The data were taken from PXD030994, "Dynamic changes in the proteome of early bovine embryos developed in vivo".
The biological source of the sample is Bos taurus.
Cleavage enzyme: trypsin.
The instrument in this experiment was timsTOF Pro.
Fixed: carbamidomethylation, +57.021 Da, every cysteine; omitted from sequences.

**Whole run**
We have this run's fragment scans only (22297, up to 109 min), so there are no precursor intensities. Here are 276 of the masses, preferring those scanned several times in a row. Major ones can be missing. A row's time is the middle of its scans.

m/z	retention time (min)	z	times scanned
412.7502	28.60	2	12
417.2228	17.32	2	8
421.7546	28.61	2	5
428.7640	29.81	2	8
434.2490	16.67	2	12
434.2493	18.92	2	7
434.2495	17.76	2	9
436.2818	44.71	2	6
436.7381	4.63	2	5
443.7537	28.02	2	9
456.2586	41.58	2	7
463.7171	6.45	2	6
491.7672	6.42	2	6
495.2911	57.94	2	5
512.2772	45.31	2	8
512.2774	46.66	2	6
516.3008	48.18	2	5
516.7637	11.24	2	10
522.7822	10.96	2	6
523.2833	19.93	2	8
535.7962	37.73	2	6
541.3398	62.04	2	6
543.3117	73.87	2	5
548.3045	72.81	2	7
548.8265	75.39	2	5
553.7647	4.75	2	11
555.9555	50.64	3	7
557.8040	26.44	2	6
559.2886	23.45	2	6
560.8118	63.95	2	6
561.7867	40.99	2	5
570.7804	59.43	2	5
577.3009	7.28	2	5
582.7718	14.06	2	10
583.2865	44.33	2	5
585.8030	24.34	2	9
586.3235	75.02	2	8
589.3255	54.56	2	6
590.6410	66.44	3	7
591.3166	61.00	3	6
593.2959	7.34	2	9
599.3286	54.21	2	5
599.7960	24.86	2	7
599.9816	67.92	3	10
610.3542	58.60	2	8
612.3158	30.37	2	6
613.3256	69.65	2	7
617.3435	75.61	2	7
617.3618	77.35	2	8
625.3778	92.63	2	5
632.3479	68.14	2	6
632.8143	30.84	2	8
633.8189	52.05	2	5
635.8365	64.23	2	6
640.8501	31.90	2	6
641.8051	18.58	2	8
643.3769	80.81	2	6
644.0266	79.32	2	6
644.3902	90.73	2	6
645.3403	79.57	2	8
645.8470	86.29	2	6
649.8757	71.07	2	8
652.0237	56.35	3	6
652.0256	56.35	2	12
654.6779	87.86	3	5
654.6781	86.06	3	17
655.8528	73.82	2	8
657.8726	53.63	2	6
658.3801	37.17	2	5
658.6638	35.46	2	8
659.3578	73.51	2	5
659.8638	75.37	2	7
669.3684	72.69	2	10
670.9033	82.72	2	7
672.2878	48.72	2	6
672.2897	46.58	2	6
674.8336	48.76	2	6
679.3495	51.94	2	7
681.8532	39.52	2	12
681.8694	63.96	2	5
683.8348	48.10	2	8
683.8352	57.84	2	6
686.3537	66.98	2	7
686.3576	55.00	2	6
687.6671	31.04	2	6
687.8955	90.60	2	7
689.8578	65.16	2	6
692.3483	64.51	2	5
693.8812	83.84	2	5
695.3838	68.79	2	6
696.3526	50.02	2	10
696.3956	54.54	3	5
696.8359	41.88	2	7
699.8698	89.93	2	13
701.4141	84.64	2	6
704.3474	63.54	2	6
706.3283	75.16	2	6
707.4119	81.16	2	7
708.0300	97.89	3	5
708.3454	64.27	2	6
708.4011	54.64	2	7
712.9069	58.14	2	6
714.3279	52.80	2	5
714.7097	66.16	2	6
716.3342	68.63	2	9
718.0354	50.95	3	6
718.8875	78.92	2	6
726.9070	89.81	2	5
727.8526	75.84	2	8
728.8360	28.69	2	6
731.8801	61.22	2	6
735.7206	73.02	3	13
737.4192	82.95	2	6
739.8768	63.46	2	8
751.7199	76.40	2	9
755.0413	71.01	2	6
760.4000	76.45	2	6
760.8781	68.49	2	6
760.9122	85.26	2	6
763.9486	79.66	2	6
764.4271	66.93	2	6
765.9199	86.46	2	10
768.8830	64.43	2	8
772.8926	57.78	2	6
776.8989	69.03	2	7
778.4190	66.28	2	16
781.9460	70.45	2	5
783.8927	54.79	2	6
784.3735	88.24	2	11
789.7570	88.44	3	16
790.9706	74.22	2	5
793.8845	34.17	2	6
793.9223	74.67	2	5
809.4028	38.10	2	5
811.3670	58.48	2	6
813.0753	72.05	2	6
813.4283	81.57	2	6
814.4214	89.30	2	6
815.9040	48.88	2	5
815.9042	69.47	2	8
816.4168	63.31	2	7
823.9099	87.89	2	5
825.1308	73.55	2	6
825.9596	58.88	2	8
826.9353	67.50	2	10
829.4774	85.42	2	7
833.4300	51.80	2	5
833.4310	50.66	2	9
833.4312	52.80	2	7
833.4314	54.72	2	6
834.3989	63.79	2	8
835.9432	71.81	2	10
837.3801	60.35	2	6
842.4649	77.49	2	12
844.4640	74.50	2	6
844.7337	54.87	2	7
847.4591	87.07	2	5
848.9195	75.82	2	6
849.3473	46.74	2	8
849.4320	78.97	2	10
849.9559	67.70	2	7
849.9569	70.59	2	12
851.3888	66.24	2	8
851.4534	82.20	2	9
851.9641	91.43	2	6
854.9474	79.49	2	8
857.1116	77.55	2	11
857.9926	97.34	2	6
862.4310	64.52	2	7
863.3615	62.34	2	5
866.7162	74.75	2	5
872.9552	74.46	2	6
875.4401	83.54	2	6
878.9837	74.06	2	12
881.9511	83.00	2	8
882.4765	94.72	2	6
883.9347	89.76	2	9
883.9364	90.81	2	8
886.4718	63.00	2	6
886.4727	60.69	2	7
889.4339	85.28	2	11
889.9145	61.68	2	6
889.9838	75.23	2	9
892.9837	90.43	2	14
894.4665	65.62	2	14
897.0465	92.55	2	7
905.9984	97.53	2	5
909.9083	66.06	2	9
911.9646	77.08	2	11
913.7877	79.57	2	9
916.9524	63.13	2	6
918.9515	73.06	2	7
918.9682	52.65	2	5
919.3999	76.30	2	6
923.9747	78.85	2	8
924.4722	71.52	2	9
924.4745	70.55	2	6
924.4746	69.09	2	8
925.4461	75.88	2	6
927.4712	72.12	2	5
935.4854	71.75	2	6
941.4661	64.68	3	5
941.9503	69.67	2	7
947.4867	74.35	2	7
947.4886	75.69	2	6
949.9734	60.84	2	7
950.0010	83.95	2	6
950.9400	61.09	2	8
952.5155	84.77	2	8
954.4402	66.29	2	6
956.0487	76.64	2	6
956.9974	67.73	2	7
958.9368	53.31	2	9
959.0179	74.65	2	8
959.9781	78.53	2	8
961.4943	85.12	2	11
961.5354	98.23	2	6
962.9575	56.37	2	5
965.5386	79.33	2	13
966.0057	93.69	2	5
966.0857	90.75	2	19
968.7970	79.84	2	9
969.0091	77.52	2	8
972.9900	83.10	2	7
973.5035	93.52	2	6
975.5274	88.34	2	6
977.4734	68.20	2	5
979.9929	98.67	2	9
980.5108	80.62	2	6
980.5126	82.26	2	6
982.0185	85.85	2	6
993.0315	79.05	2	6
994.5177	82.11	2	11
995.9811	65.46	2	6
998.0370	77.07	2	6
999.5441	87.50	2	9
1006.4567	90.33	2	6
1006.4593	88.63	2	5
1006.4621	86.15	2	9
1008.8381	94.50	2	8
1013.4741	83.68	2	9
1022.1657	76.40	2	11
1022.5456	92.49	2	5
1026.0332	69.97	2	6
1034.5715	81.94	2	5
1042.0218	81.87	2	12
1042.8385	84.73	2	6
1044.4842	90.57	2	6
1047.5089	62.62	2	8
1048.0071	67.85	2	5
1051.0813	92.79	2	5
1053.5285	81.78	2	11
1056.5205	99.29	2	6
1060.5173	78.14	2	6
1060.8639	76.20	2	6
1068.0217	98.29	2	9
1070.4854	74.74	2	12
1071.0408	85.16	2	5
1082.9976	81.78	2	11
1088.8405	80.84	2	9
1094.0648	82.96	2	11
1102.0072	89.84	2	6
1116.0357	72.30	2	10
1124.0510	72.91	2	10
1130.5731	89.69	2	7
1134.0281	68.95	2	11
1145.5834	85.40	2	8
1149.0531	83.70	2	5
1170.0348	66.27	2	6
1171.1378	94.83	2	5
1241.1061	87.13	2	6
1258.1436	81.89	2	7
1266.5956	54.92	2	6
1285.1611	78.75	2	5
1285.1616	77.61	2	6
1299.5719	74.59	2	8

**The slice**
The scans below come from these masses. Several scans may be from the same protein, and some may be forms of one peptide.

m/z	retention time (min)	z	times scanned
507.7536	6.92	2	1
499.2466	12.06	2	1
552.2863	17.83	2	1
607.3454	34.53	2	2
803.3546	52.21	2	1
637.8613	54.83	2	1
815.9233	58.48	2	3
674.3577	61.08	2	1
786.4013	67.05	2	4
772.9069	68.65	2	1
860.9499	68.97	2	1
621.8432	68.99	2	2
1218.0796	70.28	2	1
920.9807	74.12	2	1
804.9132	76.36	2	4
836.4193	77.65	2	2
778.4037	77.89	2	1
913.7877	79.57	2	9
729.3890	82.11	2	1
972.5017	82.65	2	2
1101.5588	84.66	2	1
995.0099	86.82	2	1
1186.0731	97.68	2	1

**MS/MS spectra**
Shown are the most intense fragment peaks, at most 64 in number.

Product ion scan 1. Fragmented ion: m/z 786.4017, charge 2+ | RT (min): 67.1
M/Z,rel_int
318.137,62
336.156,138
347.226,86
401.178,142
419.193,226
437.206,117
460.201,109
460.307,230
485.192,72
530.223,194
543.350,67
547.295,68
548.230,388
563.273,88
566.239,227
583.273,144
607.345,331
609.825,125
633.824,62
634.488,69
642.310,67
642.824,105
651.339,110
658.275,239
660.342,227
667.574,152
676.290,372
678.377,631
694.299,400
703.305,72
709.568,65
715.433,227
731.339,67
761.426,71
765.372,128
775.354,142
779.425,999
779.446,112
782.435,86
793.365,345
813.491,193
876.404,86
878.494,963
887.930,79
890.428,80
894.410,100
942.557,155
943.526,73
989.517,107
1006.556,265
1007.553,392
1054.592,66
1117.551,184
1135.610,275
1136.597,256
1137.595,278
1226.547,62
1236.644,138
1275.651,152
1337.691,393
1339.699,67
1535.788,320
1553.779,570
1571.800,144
What each peak is: 347.226 is y3 +LSK; 460.307 is y4 +L; 607.345 is y5 +M(+15.99); 678.377 is y6 +A; 779.425 is y7 +T; 878.494 is y8 +V; 1006.556 is y9 +Q; 1135.610 is y10 +E; 1236.644 is y11 +T; 1337.691 is y12 +T; 336.156 is b3 +SFT; 437.206 is b4 +T; 566.239 is b5 +E; 694.299 is b6 +Q; 793.365 is b7 +V; 894.410 is b8 +T; 715.433 is y7-CH4SO; 761.426 is y7-H2O; 942.557 is y9-CH4SO; 989.517 is y9-NH3; 609.825 is y11-H2O++; 660.342 is y12-H2O++; 318.137 is b3-H2O; 419.193 is b4-H2O; 548.230 is b5-H2O; 676.290 is b6-H2O; 775.354 is b7-H2O; 876.404 is b8-H2O; 765.372 is a7; 460.201 is int TTEQ
Best hit: SFTTEQVTAM(+15.99)LLSK
P(correct): 0.99
Source protein: Heat shock 70 kDa protein 4 (HSPA4, E1BBY7)

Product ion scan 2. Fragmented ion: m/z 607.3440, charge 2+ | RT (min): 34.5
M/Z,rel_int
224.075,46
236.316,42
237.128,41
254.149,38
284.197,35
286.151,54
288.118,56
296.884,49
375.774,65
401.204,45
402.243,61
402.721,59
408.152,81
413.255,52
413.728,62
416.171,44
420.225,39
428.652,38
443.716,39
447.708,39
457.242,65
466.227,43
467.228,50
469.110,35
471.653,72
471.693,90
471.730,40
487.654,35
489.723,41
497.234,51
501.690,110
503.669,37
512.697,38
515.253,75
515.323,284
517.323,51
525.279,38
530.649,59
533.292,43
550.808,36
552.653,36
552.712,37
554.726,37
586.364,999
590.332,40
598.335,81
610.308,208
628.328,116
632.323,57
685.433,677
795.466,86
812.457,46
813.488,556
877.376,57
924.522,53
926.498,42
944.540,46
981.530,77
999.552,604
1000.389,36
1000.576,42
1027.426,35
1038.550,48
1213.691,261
What each peak is: 402.243 is y3 +VQR; 515.323 is y4 +L; 586.364 is y5 +A; 685.433 is y6 +V; 813.488 is y7 +Q; 999.552 is y9 +GE; 550.808 is y10++ +T; 401.204 is b4; 628.328 is b6 +QV; 812.457 is b8 +AL; 286.151 is y2-NH3; 924.522 is y8-H2O; 981.530 is y9-H2O; 254.149 is b3-H2O; 610.308 is b6-H2O; 598.335 is p-H2O++; 1213.691 is p; 284.197 is int VAL; 288.118 is int TGE
Best hit: LTGEQVALVQR
P(correct): 0.99
Source protein: Ribosome biogenesis protein BOP1 (BOP1, A0AAA9RTS3)

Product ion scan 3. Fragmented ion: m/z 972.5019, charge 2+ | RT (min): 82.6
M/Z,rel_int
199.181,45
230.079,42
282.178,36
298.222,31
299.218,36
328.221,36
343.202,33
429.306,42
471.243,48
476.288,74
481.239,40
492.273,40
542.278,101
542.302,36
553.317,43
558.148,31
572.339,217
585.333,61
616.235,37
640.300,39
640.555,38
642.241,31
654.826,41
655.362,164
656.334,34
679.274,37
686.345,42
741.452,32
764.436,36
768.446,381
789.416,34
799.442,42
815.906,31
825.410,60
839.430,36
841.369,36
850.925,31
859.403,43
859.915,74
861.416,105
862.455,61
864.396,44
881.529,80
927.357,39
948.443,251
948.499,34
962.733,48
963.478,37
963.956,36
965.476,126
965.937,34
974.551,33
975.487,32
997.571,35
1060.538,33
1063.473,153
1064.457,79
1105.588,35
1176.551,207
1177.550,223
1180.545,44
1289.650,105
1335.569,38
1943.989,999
What each peak is: 572.339 is y5; 861.416 is y7 +CE; 948.443 is y8 +S; 1063.473 is y9 +D; 1176.551 is y10 +I; 1289.650 is y11 +L; 655.362 is b6; 768.446 is b7 +L; 881.529 is b8 +I; 199.181 is a2; 1943.989 is p; 471.243 is int LDEL; 1177.550 is y10 isotope
Best hit: LLALDELIDSCEPTQVK
P(correct): 0.90
Source protein: F-box/WD repeat-containing protein 7 (FBXW7, F1MNN4)

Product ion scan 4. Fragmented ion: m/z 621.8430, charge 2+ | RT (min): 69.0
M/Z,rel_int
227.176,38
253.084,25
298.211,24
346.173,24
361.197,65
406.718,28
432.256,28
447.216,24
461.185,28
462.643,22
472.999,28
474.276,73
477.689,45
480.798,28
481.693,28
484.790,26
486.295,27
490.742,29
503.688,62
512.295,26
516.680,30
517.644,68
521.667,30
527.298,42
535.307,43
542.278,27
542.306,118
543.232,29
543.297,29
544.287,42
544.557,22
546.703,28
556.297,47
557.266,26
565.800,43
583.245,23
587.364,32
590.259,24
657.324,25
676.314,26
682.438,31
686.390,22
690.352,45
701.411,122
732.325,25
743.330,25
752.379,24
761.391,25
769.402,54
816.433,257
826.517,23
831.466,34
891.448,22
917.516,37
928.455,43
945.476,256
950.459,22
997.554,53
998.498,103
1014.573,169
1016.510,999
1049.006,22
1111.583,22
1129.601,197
What each peak is: 361.197 is y2 +WR; 474.276 is y3 +L; 587.364 is y4 +L; 701.411 is y5 +N; 816.433 is y6 +D; 945.476 is y7 +E; 1016.510 is y8 +A; 1129.601 is y9 +L; 227.176 is b2 +IL; 298.211 is b3 +A; 542.278 is b5 +ED; 769.402 is b7 +NL; 928.455 is y7-NH3; 998.498 is y8-H2O; 1111.583 is y9-H2O; 556.297 is y9-H2O++; 752.379 is b7-NH3; 527.298 is int NLLW
Best hit: ILAEDNLLWR
P(correct): 0.99
Source protein: F-box/WD repeat-containing protein 7 (FBXW7, F1MNN4)

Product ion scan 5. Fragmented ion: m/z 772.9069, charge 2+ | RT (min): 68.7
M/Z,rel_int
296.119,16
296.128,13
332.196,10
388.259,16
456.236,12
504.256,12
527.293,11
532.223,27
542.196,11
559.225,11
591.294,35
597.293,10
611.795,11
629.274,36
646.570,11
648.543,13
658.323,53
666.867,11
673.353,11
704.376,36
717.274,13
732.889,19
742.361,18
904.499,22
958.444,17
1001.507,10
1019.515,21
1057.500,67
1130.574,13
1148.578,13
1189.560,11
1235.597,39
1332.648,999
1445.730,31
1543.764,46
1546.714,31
What each peak is: 591.294 is y5; 704.376 is y6 +L; 904.499 is y8 +SL; 1019.515 is y9 +D; 1148.578 is y10 +E; 1235.597 is y11 +S; 1332.648 is y12 +P; 1445.730 is y13 +I; 1001.507 is y9-H2O; 1130.574 is y10-H2O; 658.323 is y12-NH3++; 629.274 is int PSEDSL
Best hit: VIPSEDSLLSEVEK
P(correct): 0.99
Source protein: phosphatidate phosphatase (LPIN2, A0A3Q1LV95)

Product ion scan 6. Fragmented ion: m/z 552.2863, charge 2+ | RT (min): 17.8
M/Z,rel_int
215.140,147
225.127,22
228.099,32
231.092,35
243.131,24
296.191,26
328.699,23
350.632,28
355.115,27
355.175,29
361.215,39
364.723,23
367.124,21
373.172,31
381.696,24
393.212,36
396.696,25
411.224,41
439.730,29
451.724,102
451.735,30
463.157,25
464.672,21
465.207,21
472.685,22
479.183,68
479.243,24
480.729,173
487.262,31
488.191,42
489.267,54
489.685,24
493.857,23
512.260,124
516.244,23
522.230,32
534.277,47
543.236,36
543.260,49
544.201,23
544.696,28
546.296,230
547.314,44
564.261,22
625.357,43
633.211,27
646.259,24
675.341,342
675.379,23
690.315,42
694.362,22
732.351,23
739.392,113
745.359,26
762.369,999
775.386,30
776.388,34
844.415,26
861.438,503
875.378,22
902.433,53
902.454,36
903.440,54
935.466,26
What each peak is: 361.215 is y3 +SVR; 489.267 is y4 +Q; 546.296 is y5 +G; 675.341 is y6 +E; 762.369 is y7 +S; 381.696 is y7++; 861.438 is y8 +V; 243.131 is b2 +EL; 745.359 is y7-NH3; 373.172 is y7-NH3++; 844.415 is y8-NH3; 479.243 is y9-NH3++; 225.127 is b2-H2O; 411.224 is b4-H2O; 215.140 is a2
Best hit: ELVSEGQSVR
P(correct): 0.99
Source protein: DNA replication licensing factor MCM7 (MCM7, Q3ZBH9)

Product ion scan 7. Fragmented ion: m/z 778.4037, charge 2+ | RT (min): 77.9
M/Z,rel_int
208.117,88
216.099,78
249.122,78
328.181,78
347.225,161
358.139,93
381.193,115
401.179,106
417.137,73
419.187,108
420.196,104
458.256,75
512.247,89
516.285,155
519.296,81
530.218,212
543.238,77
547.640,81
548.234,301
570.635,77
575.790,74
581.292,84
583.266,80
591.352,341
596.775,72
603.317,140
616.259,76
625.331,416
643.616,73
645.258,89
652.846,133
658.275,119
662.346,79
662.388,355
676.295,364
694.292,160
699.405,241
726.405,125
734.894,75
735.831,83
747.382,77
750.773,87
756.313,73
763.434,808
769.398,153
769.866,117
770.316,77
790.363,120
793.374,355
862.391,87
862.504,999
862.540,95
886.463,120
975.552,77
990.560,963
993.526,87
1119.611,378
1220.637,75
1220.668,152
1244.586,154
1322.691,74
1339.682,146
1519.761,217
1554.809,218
Compared with scan 1, the neutral mass is about 16.00 Da lighter. The peaks in common include scan 1's b6, b7 and y3. Shifted by that mass: that scan's y5 to 591.352, y6 to 662.388, y7 to 763.434, y8 to 862.504, y9 to 990.560.
What each peak is: 347.225 is y3 +LSK; 591.352 is y5 +ML; 662.388 is y6 +A; 763.434 is y7 +T; 862.504 is y8 +V; 990.560 is y9 +Q; 1119.611 is y10 +E; 1220.668 is y11 +T; 734.894 is y13++ +FT; 694.292 is b6; 793.374 is b7 +V; 1322.691 is b12; 652.846 is y12-NH3++; 419.187 is b4-H2O; 548.234 is b5-H2O; 676.295 is b6-H2O; 769.398 is p-H2O++; 249.122 is int FT
Best hit: SFTTEQVTAMLLSK
P(correct): 0.99
Source protein: Heat shock 70 kDa protein 4 (HSPA4, E1BBY7)

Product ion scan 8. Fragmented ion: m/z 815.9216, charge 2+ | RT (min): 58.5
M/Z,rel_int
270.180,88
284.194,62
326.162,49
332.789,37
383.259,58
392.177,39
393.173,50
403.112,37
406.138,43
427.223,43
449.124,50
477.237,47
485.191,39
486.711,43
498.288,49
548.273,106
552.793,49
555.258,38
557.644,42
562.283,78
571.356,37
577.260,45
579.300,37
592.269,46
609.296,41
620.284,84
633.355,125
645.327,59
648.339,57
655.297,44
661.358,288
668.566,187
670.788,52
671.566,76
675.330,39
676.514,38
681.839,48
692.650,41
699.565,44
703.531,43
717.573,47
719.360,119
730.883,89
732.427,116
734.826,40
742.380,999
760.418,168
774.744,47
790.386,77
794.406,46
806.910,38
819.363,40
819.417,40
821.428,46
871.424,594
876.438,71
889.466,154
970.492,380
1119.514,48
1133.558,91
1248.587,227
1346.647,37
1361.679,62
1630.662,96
What each peak is: 645.327 is y6; 742.380 is y7 +P; 871.424 is y8 +E; 970.492 is y9 +V; 1133.558 is y10 +Y; 1248.587 is y11 +D; 1361.679 is y12 +L; 730.883 is y13++ +V; 270.180 is b3 +VAV; 383.259 is b4 +L; 498.288 is b5 +D; 661.358 is b6 +Y; 760.418 is b7 +V; 889.466 is b8 +E; 477.237 is y9-NH3++; 633.355 is a6; 732.427 is a7; 806.910 is p-H2O++; 284.194 is int AVL; 392.177 is int LDY
Best hit: VAVLDYVEPSPQGTR
P(correct): 0.99
Source protein: Thioredoxin reductase 2, mitochondrial (TXNRD2, Q9N2I8)

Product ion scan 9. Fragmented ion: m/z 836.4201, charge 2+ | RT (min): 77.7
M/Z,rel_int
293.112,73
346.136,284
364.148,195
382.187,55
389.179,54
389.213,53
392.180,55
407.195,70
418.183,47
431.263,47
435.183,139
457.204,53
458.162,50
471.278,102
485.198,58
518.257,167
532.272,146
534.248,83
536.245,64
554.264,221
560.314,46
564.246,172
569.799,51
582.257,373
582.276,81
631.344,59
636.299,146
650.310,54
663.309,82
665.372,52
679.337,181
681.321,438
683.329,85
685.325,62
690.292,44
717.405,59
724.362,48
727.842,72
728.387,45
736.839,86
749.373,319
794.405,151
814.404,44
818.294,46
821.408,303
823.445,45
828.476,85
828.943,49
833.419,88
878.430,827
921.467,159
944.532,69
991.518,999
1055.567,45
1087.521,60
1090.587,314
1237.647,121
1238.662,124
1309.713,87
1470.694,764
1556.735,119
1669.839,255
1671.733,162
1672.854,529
What each peak is: 532.272 is y5; 679.337 is y6 +F; 821.408 is y8 +AA; 878.430 is y9 +G; 991.518 is y10 +L; 1090.587 is y11 +V; 1237.647 is y12 +F; 293.112 is b2 +EY; 364.148 is b3 +A; 435.183 is b4 +A; 582.257 is b5 +F; 681.321 is b6 +V; 794.405 is b7 +L; 346.136 is b3-H2O; 564.246 is b5-H2O; 663.309 is b6-H2O; 833.419 is b8-H2O; 431.263 is int AFVL
Best hit: EYAAFVLGAAFSSNPK
P(correct): 0.99
Source protein: Nucleotide exchange factor SIL1 (SIL1, Q32KV6)

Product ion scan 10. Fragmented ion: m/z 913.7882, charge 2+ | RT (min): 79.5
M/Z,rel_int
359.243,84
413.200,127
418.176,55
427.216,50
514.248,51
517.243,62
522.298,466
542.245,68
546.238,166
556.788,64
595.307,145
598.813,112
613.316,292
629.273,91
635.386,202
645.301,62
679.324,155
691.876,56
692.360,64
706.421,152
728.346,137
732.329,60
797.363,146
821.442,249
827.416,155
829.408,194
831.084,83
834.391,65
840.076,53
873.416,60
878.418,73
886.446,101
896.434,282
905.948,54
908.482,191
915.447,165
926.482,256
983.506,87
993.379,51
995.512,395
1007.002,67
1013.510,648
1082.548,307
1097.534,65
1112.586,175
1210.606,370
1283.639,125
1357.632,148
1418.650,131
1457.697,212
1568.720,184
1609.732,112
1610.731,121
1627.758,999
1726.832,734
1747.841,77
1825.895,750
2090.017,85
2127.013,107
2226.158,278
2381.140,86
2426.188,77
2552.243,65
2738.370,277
What each peak is: none
Best hit: no peptide assigned
Some peaks fit a peptide that may have been co-isolated: VSPETVDSVVVGNVM(+15.99)QSSSDAIYLAR, charge 3, m/z 913.78; its peaks: 359.243 is y3; 514.248 is b5; 613.316 is b6; 635.386 is y5; 706.421 is y6; 728.346 is b7; 908.482 is y8; 995.512 is y9; 1013.510 is b10; 1082.548 is y10; 1112.586 is b11; 1210.606 is y11; 1726.832 is y16

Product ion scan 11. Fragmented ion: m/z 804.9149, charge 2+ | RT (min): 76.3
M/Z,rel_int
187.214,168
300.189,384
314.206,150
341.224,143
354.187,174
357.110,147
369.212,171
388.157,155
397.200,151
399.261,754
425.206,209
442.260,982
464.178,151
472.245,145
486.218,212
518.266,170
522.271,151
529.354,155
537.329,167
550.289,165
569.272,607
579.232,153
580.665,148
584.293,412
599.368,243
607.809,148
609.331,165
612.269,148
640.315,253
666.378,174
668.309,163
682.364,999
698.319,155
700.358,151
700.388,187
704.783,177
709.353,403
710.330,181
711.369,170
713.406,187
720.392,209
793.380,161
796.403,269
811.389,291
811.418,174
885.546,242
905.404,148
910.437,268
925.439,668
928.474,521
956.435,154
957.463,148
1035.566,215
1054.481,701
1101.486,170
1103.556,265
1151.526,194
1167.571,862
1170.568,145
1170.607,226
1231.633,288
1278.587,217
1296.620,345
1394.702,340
What each peak is: 569.272 is y4; 682.364 is y5 +L; 811.389 is y6 +E; 925.439 is y7 +N; 1054.481 is y8 +E; 1167.571 is y9 +L; 584.293 is y9++; 1394.702 is y11 +VQ; 314.206 is b3 +TIV; 442.260 is b4 +Q; 793.380 is y6-H2O; 397.200 is y6-H2O++; 1231.633 is y10-CH4SO; 1278.587 is y10-NH3; 537.329 is b5-H2O; 666.378 is b6-H2O; 910.437 is b8-NH3; 1170.607 is b10-NH3; 796.403 is p-NH3++; 486.218 is int LENE
Best hit: TIVQLENELFQM(+15.99)K
P(correct): 0.99
Source protein: Pre-mRNA-splicing factor SPF27 (BCAS2, Q5E9D4)

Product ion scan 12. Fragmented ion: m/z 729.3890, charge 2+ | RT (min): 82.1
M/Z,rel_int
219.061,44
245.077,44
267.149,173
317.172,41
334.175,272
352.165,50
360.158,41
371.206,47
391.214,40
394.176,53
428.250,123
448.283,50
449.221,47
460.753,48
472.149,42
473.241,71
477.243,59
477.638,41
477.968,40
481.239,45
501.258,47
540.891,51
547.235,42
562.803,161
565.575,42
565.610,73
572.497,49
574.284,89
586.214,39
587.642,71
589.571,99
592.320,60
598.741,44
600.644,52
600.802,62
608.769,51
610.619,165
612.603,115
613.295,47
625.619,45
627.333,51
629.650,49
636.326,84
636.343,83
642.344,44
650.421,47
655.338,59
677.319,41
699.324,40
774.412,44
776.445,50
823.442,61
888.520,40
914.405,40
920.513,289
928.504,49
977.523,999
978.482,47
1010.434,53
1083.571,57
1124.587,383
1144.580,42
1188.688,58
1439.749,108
What each peak is: 448.283 is y4; 823.442 is y7 +DFI; 920.513 is y8 +P; 460.753 is y8++; 977.523 is y9 +G; 1124.587 is y10 +F; 562.803 is y10++; 636.343 is y11++ +F; 334.175 is b3 +SVF; 481.239 is b4 +F; 627.333 is y11-H2O++; 352.165 is int FFG; 473.241 is int PDFI; 574.284 is int PDFIT
Best hit: SVFFGPDFITVTK
P(correct): 0.99
Source protein: NFU1 iron-sulfur cluster scaffold homolog, mitochondrial (NFU1, Q2KJF3)

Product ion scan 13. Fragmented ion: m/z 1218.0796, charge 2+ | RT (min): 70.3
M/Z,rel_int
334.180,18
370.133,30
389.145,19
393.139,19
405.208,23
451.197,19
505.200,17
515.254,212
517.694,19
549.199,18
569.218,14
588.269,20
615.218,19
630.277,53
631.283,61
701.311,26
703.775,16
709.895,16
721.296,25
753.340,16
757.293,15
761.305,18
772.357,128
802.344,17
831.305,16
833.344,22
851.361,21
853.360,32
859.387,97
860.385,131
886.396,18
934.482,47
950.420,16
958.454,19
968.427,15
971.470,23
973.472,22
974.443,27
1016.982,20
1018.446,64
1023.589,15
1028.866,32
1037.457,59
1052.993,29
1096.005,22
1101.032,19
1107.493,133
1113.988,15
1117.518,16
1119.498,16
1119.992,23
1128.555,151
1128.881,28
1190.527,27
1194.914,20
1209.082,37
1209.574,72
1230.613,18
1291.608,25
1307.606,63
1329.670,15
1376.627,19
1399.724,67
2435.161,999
What each peak is: 515.254 is y5; 630.277 is y6 +D; 701.311 is y7 +A; 772.357 is y8 +A; 859.387 is y9 +S; 958.454 is y10 +V; 1128.555 is y12 +GL; 1399.724 is y15 +ATV; 1101.032 is y23++; 334.180 is b3 +SFV; 405.208 is b4 +A; 1107.493 is b11; 1307.606 is b13 +TV; 588.269 is b6-H2O; 833.344 is b8-NH3; 1018.446 is b10-H2O; 1190.527 is b12-H2O; 1209.082 is p-H2O++; 1209.574 is p-NH3++; 2435.161 is p
Best hit: SFVASNDESVATVGLVSAADPGGER
P(correct): 0.99
Source protein: Plexin-B2 (PLXNB2, G3X755)

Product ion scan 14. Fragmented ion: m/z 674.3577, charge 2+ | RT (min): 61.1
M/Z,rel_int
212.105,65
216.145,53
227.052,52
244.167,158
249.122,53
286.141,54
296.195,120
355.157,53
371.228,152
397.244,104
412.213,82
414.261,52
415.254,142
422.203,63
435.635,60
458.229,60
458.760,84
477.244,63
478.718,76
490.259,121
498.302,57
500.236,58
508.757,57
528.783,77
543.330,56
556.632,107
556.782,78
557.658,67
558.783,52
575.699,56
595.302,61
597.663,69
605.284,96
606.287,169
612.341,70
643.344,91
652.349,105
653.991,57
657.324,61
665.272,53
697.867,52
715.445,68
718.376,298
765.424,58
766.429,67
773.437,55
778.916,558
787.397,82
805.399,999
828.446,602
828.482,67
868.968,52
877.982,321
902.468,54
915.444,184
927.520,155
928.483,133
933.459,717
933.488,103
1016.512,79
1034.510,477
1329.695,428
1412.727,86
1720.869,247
What each peak is: 490.259 is y4; 605.284 is y5 +D; 718.376 is y6 +L; 805.399 is y7 +S; 933.459 is y8 +Q; 1034.510 is y9 +T; 415.254 is b4; 787.397 is y7-H2O; 915.444 is y8-H2O; 458.229 is y8-H2O++; 508.757 is y9-H2O++; 296.195 is b3-H2O; 397.244 is b4-H2O
Best hit: LSLTQSLDDVTR
P(correct): 0.99
Source protein: Spindle assembly abnormal protein 6 homolog (SASS6, A0A3Q1LVE2)

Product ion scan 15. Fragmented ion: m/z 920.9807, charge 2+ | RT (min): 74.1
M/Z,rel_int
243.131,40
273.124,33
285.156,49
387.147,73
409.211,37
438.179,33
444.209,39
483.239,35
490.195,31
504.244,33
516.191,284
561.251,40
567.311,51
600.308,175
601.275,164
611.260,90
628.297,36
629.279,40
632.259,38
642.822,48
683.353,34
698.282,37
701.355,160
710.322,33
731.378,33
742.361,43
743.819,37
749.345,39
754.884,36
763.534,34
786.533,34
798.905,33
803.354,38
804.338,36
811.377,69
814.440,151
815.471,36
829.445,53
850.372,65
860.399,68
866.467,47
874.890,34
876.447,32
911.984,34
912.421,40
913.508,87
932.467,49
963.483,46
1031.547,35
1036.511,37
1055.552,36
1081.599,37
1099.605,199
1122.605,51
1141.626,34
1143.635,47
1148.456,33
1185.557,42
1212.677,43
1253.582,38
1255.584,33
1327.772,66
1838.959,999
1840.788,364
What each peak is: 600.308 is y5; 701.355 is y6 +T; 814.440 is y7 +I; 913.508 is y8 +V; 1099.605 is y10 +SV; 1212.677 is y11 +L; 516.191 is b5; 629.279 is b6 +I; 742.361 is b7 +L; 683.353 is y6-H2O; 1081.599 is y10-H2O; 611.260 is b6-H2O; 811.377 is b8-H2O; 1122.605 is b11-H2O; 911.984 is p-H2O++; 387.147 is int DDGV
Best hit: EDDGVILSVVITPNQNK
P(correct): 0.90
Source protein: Carotenoid-cleaving dioxygenase, mitochondrial (BCO2, A7E341)

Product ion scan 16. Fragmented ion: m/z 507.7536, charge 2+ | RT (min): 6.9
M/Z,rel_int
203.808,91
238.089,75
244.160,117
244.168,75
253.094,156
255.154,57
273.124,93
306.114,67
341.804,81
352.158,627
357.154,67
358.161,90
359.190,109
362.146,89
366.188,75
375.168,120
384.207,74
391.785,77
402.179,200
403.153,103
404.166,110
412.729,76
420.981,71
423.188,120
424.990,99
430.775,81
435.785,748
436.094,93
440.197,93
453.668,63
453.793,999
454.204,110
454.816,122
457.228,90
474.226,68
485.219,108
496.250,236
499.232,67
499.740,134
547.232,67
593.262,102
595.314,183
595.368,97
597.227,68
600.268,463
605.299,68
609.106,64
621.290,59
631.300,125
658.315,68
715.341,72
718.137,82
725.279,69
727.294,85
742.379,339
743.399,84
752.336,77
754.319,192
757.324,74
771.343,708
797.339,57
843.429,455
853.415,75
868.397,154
What each peak is: 244.168 is y2 +PK; 359.190 is y3 +D; 496.250 is y4 +H; 595.314 is y5 +V; 742.379 is y6 +F; 843.429 is y7 +T; 273.124 is b3 +GNT; 771.343 is b7; 868.397 is b8 +P; 402.179 is b4-H2O; 754.319 is b7-NH3; 499.232 is p-NH3++; 352.158 is int VHD
Best hit: GNTFVHDPK
P(correct): 0.99
Source protein: DNA repair protein RAD50 (RAD50, G3X6W2)

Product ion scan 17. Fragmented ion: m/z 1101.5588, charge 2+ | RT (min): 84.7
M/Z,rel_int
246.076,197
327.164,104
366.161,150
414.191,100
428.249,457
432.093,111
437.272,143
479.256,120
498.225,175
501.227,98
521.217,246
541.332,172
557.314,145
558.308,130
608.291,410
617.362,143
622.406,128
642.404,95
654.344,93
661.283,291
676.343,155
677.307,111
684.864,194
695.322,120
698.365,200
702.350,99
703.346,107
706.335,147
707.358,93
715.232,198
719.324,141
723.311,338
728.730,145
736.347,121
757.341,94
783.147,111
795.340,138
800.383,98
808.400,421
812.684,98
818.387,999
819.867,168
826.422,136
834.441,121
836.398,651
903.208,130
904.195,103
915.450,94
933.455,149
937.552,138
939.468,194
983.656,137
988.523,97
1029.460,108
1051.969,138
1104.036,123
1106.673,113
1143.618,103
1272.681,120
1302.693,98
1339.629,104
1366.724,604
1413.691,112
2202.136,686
What each peak is: 428.249 is y4; 541.332 is y5 +L; 1366.724 is y12; 366.161 is b3 +TTY; 608.291 is b5 +LE; 723.311 is b6 +D; 836.398 is b7 +L; 933.455 is b8 +P; 818.387 is b7-H2O; 915.450 is b8-H2O; 695.322 is a6
Best hit: TTYLEDLPPLPEYELPPSK
P(correct): 0.90
Source protein: G-rich sequence factor 1 (GRSF1, A0AAF6DM24)

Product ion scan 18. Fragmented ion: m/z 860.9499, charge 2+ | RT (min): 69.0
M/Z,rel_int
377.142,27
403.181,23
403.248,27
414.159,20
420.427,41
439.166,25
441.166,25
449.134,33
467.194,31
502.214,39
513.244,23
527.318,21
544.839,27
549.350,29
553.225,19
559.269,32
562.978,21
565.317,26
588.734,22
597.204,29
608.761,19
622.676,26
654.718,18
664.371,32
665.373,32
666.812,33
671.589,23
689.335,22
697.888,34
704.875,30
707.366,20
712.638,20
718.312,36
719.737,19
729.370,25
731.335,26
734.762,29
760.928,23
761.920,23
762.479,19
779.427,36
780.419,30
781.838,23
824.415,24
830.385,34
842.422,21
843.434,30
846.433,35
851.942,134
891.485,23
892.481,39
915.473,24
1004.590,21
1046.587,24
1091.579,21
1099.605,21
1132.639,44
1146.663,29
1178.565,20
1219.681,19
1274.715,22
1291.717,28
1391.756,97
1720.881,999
What each peak is: 549.350 is y4; 664.371 is y5 +D; 1004.590 is y8 +LLN; 1132.639 is y9 +Q; 1219.681 is y10 +S; 1391.756 is y12 +TA; 502.214 is b5; 830.385 is b8 +SQL; 851.942 is p-H2O++; 1720.881 is p
Best hit: EAETASQLLNDFVRK
P(correct): 0.99
Source protein: DNA repair protein RAD50 (RAD50, G3X6W2)

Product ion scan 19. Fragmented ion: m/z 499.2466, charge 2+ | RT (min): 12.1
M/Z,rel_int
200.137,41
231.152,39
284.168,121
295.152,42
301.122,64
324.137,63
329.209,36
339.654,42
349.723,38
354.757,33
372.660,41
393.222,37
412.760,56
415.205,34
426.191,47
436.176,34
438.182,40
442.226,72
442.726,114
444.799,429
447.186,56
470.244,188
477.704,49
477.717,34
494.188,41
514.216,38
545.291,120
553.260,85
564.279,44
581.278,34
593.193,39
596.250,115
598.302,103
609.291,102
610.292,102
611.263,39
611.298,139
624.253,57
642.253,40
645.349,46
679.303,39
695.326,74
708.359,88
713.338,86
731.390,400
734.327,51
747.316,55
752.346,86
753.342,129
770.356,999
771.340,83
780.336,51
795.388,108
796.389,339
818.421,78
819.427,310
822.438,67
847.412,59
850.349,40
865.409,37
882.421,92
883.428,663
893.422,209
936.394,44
What each peak is: 284.168 is y2 +HK; 470.244 is y3 +W; 598.302 is y4 +Q; 713.338 is y5 +D; 770.356 is y6 +G; 883.428 is y7 +L; 442.226 is y7++; 426.191 is b7++; 581.278 is y4-NH3; 695.326 is y5-H2O; 752.346 is y6-H2O; 753.342 is y6-NH3; 865.409 is y7-H2O; 200.137 is a2
Best hit: NLGDQWHK
P(correct): 0.99
Source protein: Ribose-5-phosphate isomerase (RPIA, Q3T186)

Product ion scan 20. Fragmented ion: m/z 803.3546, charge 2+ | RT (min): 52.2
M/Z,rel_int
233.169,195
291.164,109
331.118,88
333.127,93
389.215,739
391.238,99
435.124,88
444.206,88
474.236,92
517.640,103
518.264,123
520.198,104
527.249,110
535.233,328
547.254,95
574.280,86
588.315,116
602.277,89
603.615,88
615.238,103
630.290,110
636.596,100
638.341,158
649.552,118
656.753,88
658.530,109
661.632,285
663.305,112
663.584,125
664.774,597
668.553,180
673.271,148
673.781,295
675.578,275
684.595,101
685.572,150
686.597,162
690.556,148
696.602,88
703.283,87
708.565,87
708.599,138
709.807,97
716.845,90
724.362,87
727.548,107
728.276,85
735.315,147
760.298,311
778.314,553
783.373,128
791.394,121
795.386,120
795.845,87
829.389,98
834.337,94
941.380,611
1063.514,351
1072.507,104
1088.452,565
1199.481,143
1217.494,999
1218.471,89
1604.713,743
What each peak is: 291.164 is y3 +SGK; 535.233 is y5 +DE; 778.314 is y7 +QD; 941.380 is y8 +Y; 1088.452 is y9 +F; 1217.494 is y10 +E; 673.271 is y11++ +Q; 389.215 is b3 +FLQ; 518.264 is b4 +E; 760.298 is y7-H2O; 1199.481 is y10-H2O; 664.774 is y11-NH3++; 233.169 is a2
Best hit: FLQEFYQDDESGK
P(correct): 0.99
Source protein: DNA replication licensing factor MCM7 (MCM7, Q3ZBH9)

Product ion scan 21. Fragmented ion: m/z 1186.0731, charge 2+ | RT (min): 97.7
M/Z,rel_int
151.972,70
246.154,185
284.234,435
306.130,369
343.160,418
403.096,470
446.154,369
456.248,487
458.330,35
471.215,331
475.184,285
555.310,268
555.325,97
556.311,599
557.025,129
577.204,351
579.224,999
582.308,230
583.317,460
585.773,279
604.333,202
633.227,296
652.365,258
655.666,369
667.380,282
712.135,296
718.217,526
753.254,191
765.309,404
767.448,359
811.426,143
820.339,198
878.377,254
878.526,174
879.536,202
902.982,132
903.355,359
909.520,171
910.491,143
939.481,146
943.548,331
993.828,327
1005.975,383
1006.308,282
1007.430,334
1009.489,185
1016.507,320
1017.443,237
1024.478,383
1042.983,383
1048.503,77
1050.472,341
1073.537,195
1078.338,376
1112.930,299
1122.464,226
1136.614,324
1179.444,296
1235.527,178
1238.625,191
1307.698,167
What each peak is: 306.130 is y3 +SEA; 579.224 is y6 +SGE; 1007.430 is y10; 1235.527 is y12 +EV; 343.160 is b3 +DNL; 456.248 is b4 +I; 555.310 is b5 +V; 652.365 is b6 +P; 878.526 is b8 +IL; 1136.614 is b10 +EE; 471.215 is int EVQN; 582.308 is int PILEE
Best hit: DNLIVPILEEEVQNSVSGESEA
P(correct): 0.90
Source protein: MOB-like protein phocein (MOBKL3, A4FUE6)

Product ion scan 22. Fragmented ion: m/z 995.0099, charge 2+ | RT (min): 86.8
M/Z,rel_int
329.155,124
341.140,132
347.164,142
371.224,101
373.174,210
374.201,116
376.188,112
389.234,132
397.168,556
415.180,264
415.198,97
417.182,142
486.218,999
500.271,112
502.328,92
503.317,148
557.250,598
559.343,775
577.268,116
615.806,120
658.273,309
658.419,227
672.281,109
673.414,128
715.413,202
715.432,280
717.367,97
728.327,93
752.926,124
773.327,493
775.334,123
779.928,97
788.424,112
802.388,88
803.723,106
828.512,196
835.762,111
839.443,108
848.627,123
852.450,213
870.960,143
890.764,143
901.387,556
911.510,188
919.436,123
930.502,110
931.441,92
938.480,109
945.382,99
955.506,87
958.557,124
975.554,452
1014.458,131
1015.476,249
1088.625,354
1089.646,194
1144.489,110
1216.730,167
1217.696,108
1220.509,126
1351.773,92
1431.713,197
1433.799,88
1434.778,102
What each peak is: 389.234 is y3 +IEK; 502.328 is y4 +L; 559.343 is y5 +G; 658.419 is y6 +V; 715.432 is y7 +G; 828.512 is y8 +L; 975.554 is y9 +M(+15.99); 1088.625 is y10 +L; 852.450 is y16++; 938.480 is y18++ +AT; 415.180 is b4; 486.218 is b5 +A; 557.250 is b6 +A; 672.281 is b7 +D; 773.327 is b8 +T; 901.387 is b9 +Q; 1014.458 is b10 +L; 371.224 is y3-H2O; 397.168 is b4-H2O; 1144.489 is b11-NH3
Best hit: (+42.01)-AATEAADTQLM(+15.99)LGVGLIEK
P(correct): 0.99
Source protein: DENN domain containing 10 (DENND10, E1BF38)

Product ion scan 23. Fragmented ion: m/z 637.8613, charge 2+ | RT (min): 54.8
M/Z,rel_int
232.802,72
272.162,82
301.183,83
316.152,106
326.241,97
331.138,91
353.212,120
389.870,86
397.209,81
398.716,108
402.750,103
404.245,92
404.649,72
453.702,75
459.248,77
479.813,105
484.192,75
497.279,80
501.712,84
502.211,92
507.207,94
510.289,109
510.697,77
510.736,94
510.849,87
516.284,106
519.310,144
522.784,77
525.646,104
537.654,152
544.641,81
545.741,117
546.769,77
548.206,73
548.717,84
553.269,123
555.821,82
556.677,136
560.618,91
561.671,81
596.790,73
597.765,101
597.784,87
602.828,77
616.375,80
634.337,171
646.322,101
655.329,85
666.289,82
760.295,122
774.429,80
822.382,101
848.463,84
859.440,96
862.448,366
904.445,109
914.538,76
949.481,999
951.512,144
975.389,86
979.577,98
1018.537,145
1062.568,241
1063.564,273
What each peak is: 519.310 is y5; 634.337 is y6 +D; 862.448 is y8 +DI; 949.481 is y9 +S; 1062.568 is y10 +I; 326.241 is b3 +VII; 522.784 is y10-H2O++; 510.289 is b5-H2O; 1063.564 is y10 isotope
Best hit: VIISDIDGTITK
P(correct): 0.90
Source protein: phosphatidate phosphatase (LPIN2, A0A3Q1LV95)

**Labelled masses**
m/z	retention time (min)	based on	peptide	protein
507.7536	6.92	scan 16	GNTFVHDPK	RAD50
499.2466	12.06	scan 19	NLGDQWHK	RPIA
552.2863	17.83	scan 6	ELVSEGQSVR	MCM7
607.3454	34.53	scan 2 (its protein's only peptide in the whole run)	LTGEQVALVQR	BOP1 (rests on one peptide)
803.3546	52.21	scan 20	FLQEFYQDDESGK	MCM7
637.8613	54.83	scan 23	VIISDIDGTITK	LPIN2
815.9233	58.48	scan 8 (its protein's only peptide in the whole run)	VAVLDYVEPSPQGTR	TXNRD2 (rests on one peptide)
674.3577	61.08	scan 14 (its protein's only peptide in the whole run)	LSLTQSLDDVTR	SASS6 (rests on one peptide)
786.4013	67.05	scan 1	SFTTEQVTAM(+15.99)LLSK	HSPA4
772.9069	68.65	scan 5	VIPSEDSLLSEVEK	LPIN2
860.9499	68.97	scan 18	EAETASQLLNDFVRK	RAD50
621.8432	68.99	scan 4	ILAEDNLLWR	FBXW7
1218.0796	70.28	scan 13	SFVASNDESVATVGLVSAADPGGER	PLXNB2
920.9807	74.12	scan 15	EDDGVILSVVITPNQNK	BCO2
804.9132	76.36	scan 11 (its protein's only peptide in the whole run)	TIVQLENELFQM(+15.99)K	BCAS2 (rests on one peptide)
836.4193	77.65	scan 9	EYAAFVLGAAFSSNPK	SIL1
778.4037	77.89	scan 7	SFTTEQVTAMLLSK	HSPA4
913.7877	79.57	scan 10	unknown	-
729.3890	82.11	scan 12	SVFFGPDFITVTK	NFU1
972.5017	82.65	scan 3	LLALDELIDSCEPTQVK	FBXW7
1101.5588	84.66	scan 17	TTYLEDLPPLPEYELPPSK	GRSF1
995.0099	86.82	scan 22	(+42.01)-AATEAADTQLM(+15.99)LGVGLIEK	DENND10
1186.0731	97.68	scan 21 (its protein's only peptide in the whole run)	DNLIVPILEEEVQNSVSGESEA	MOBKL3 (rests on one peptide)

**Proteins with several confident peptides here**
- Scans 3 and 4: 2 peptides of F-box/WD repeat-containing protein 7 (FBXW7, F1MNN4). These scans cover residues 249-265 and 312-321 of its 706 residues.
- Scans 5 and 23: 2 peptides of phosphatidate phosphatase (LPIN2, A0A3Q1LV95). These scans cover residues 362-375 and 741-752 of its 952 residues.
- Scans 6 and 20: 2 peptides of DNA replication licensing factor MCM7 (MCM7, Q3ZBH9). These scans cover residues 16-28 and 667-676 of its 719 residues.
- Scans 16 and 18: 2 peptides of DNA repair protein RAD50 (RAD50, G3X6W2). These scans cover residues 63-71 and 407-421 of its 1312 residues.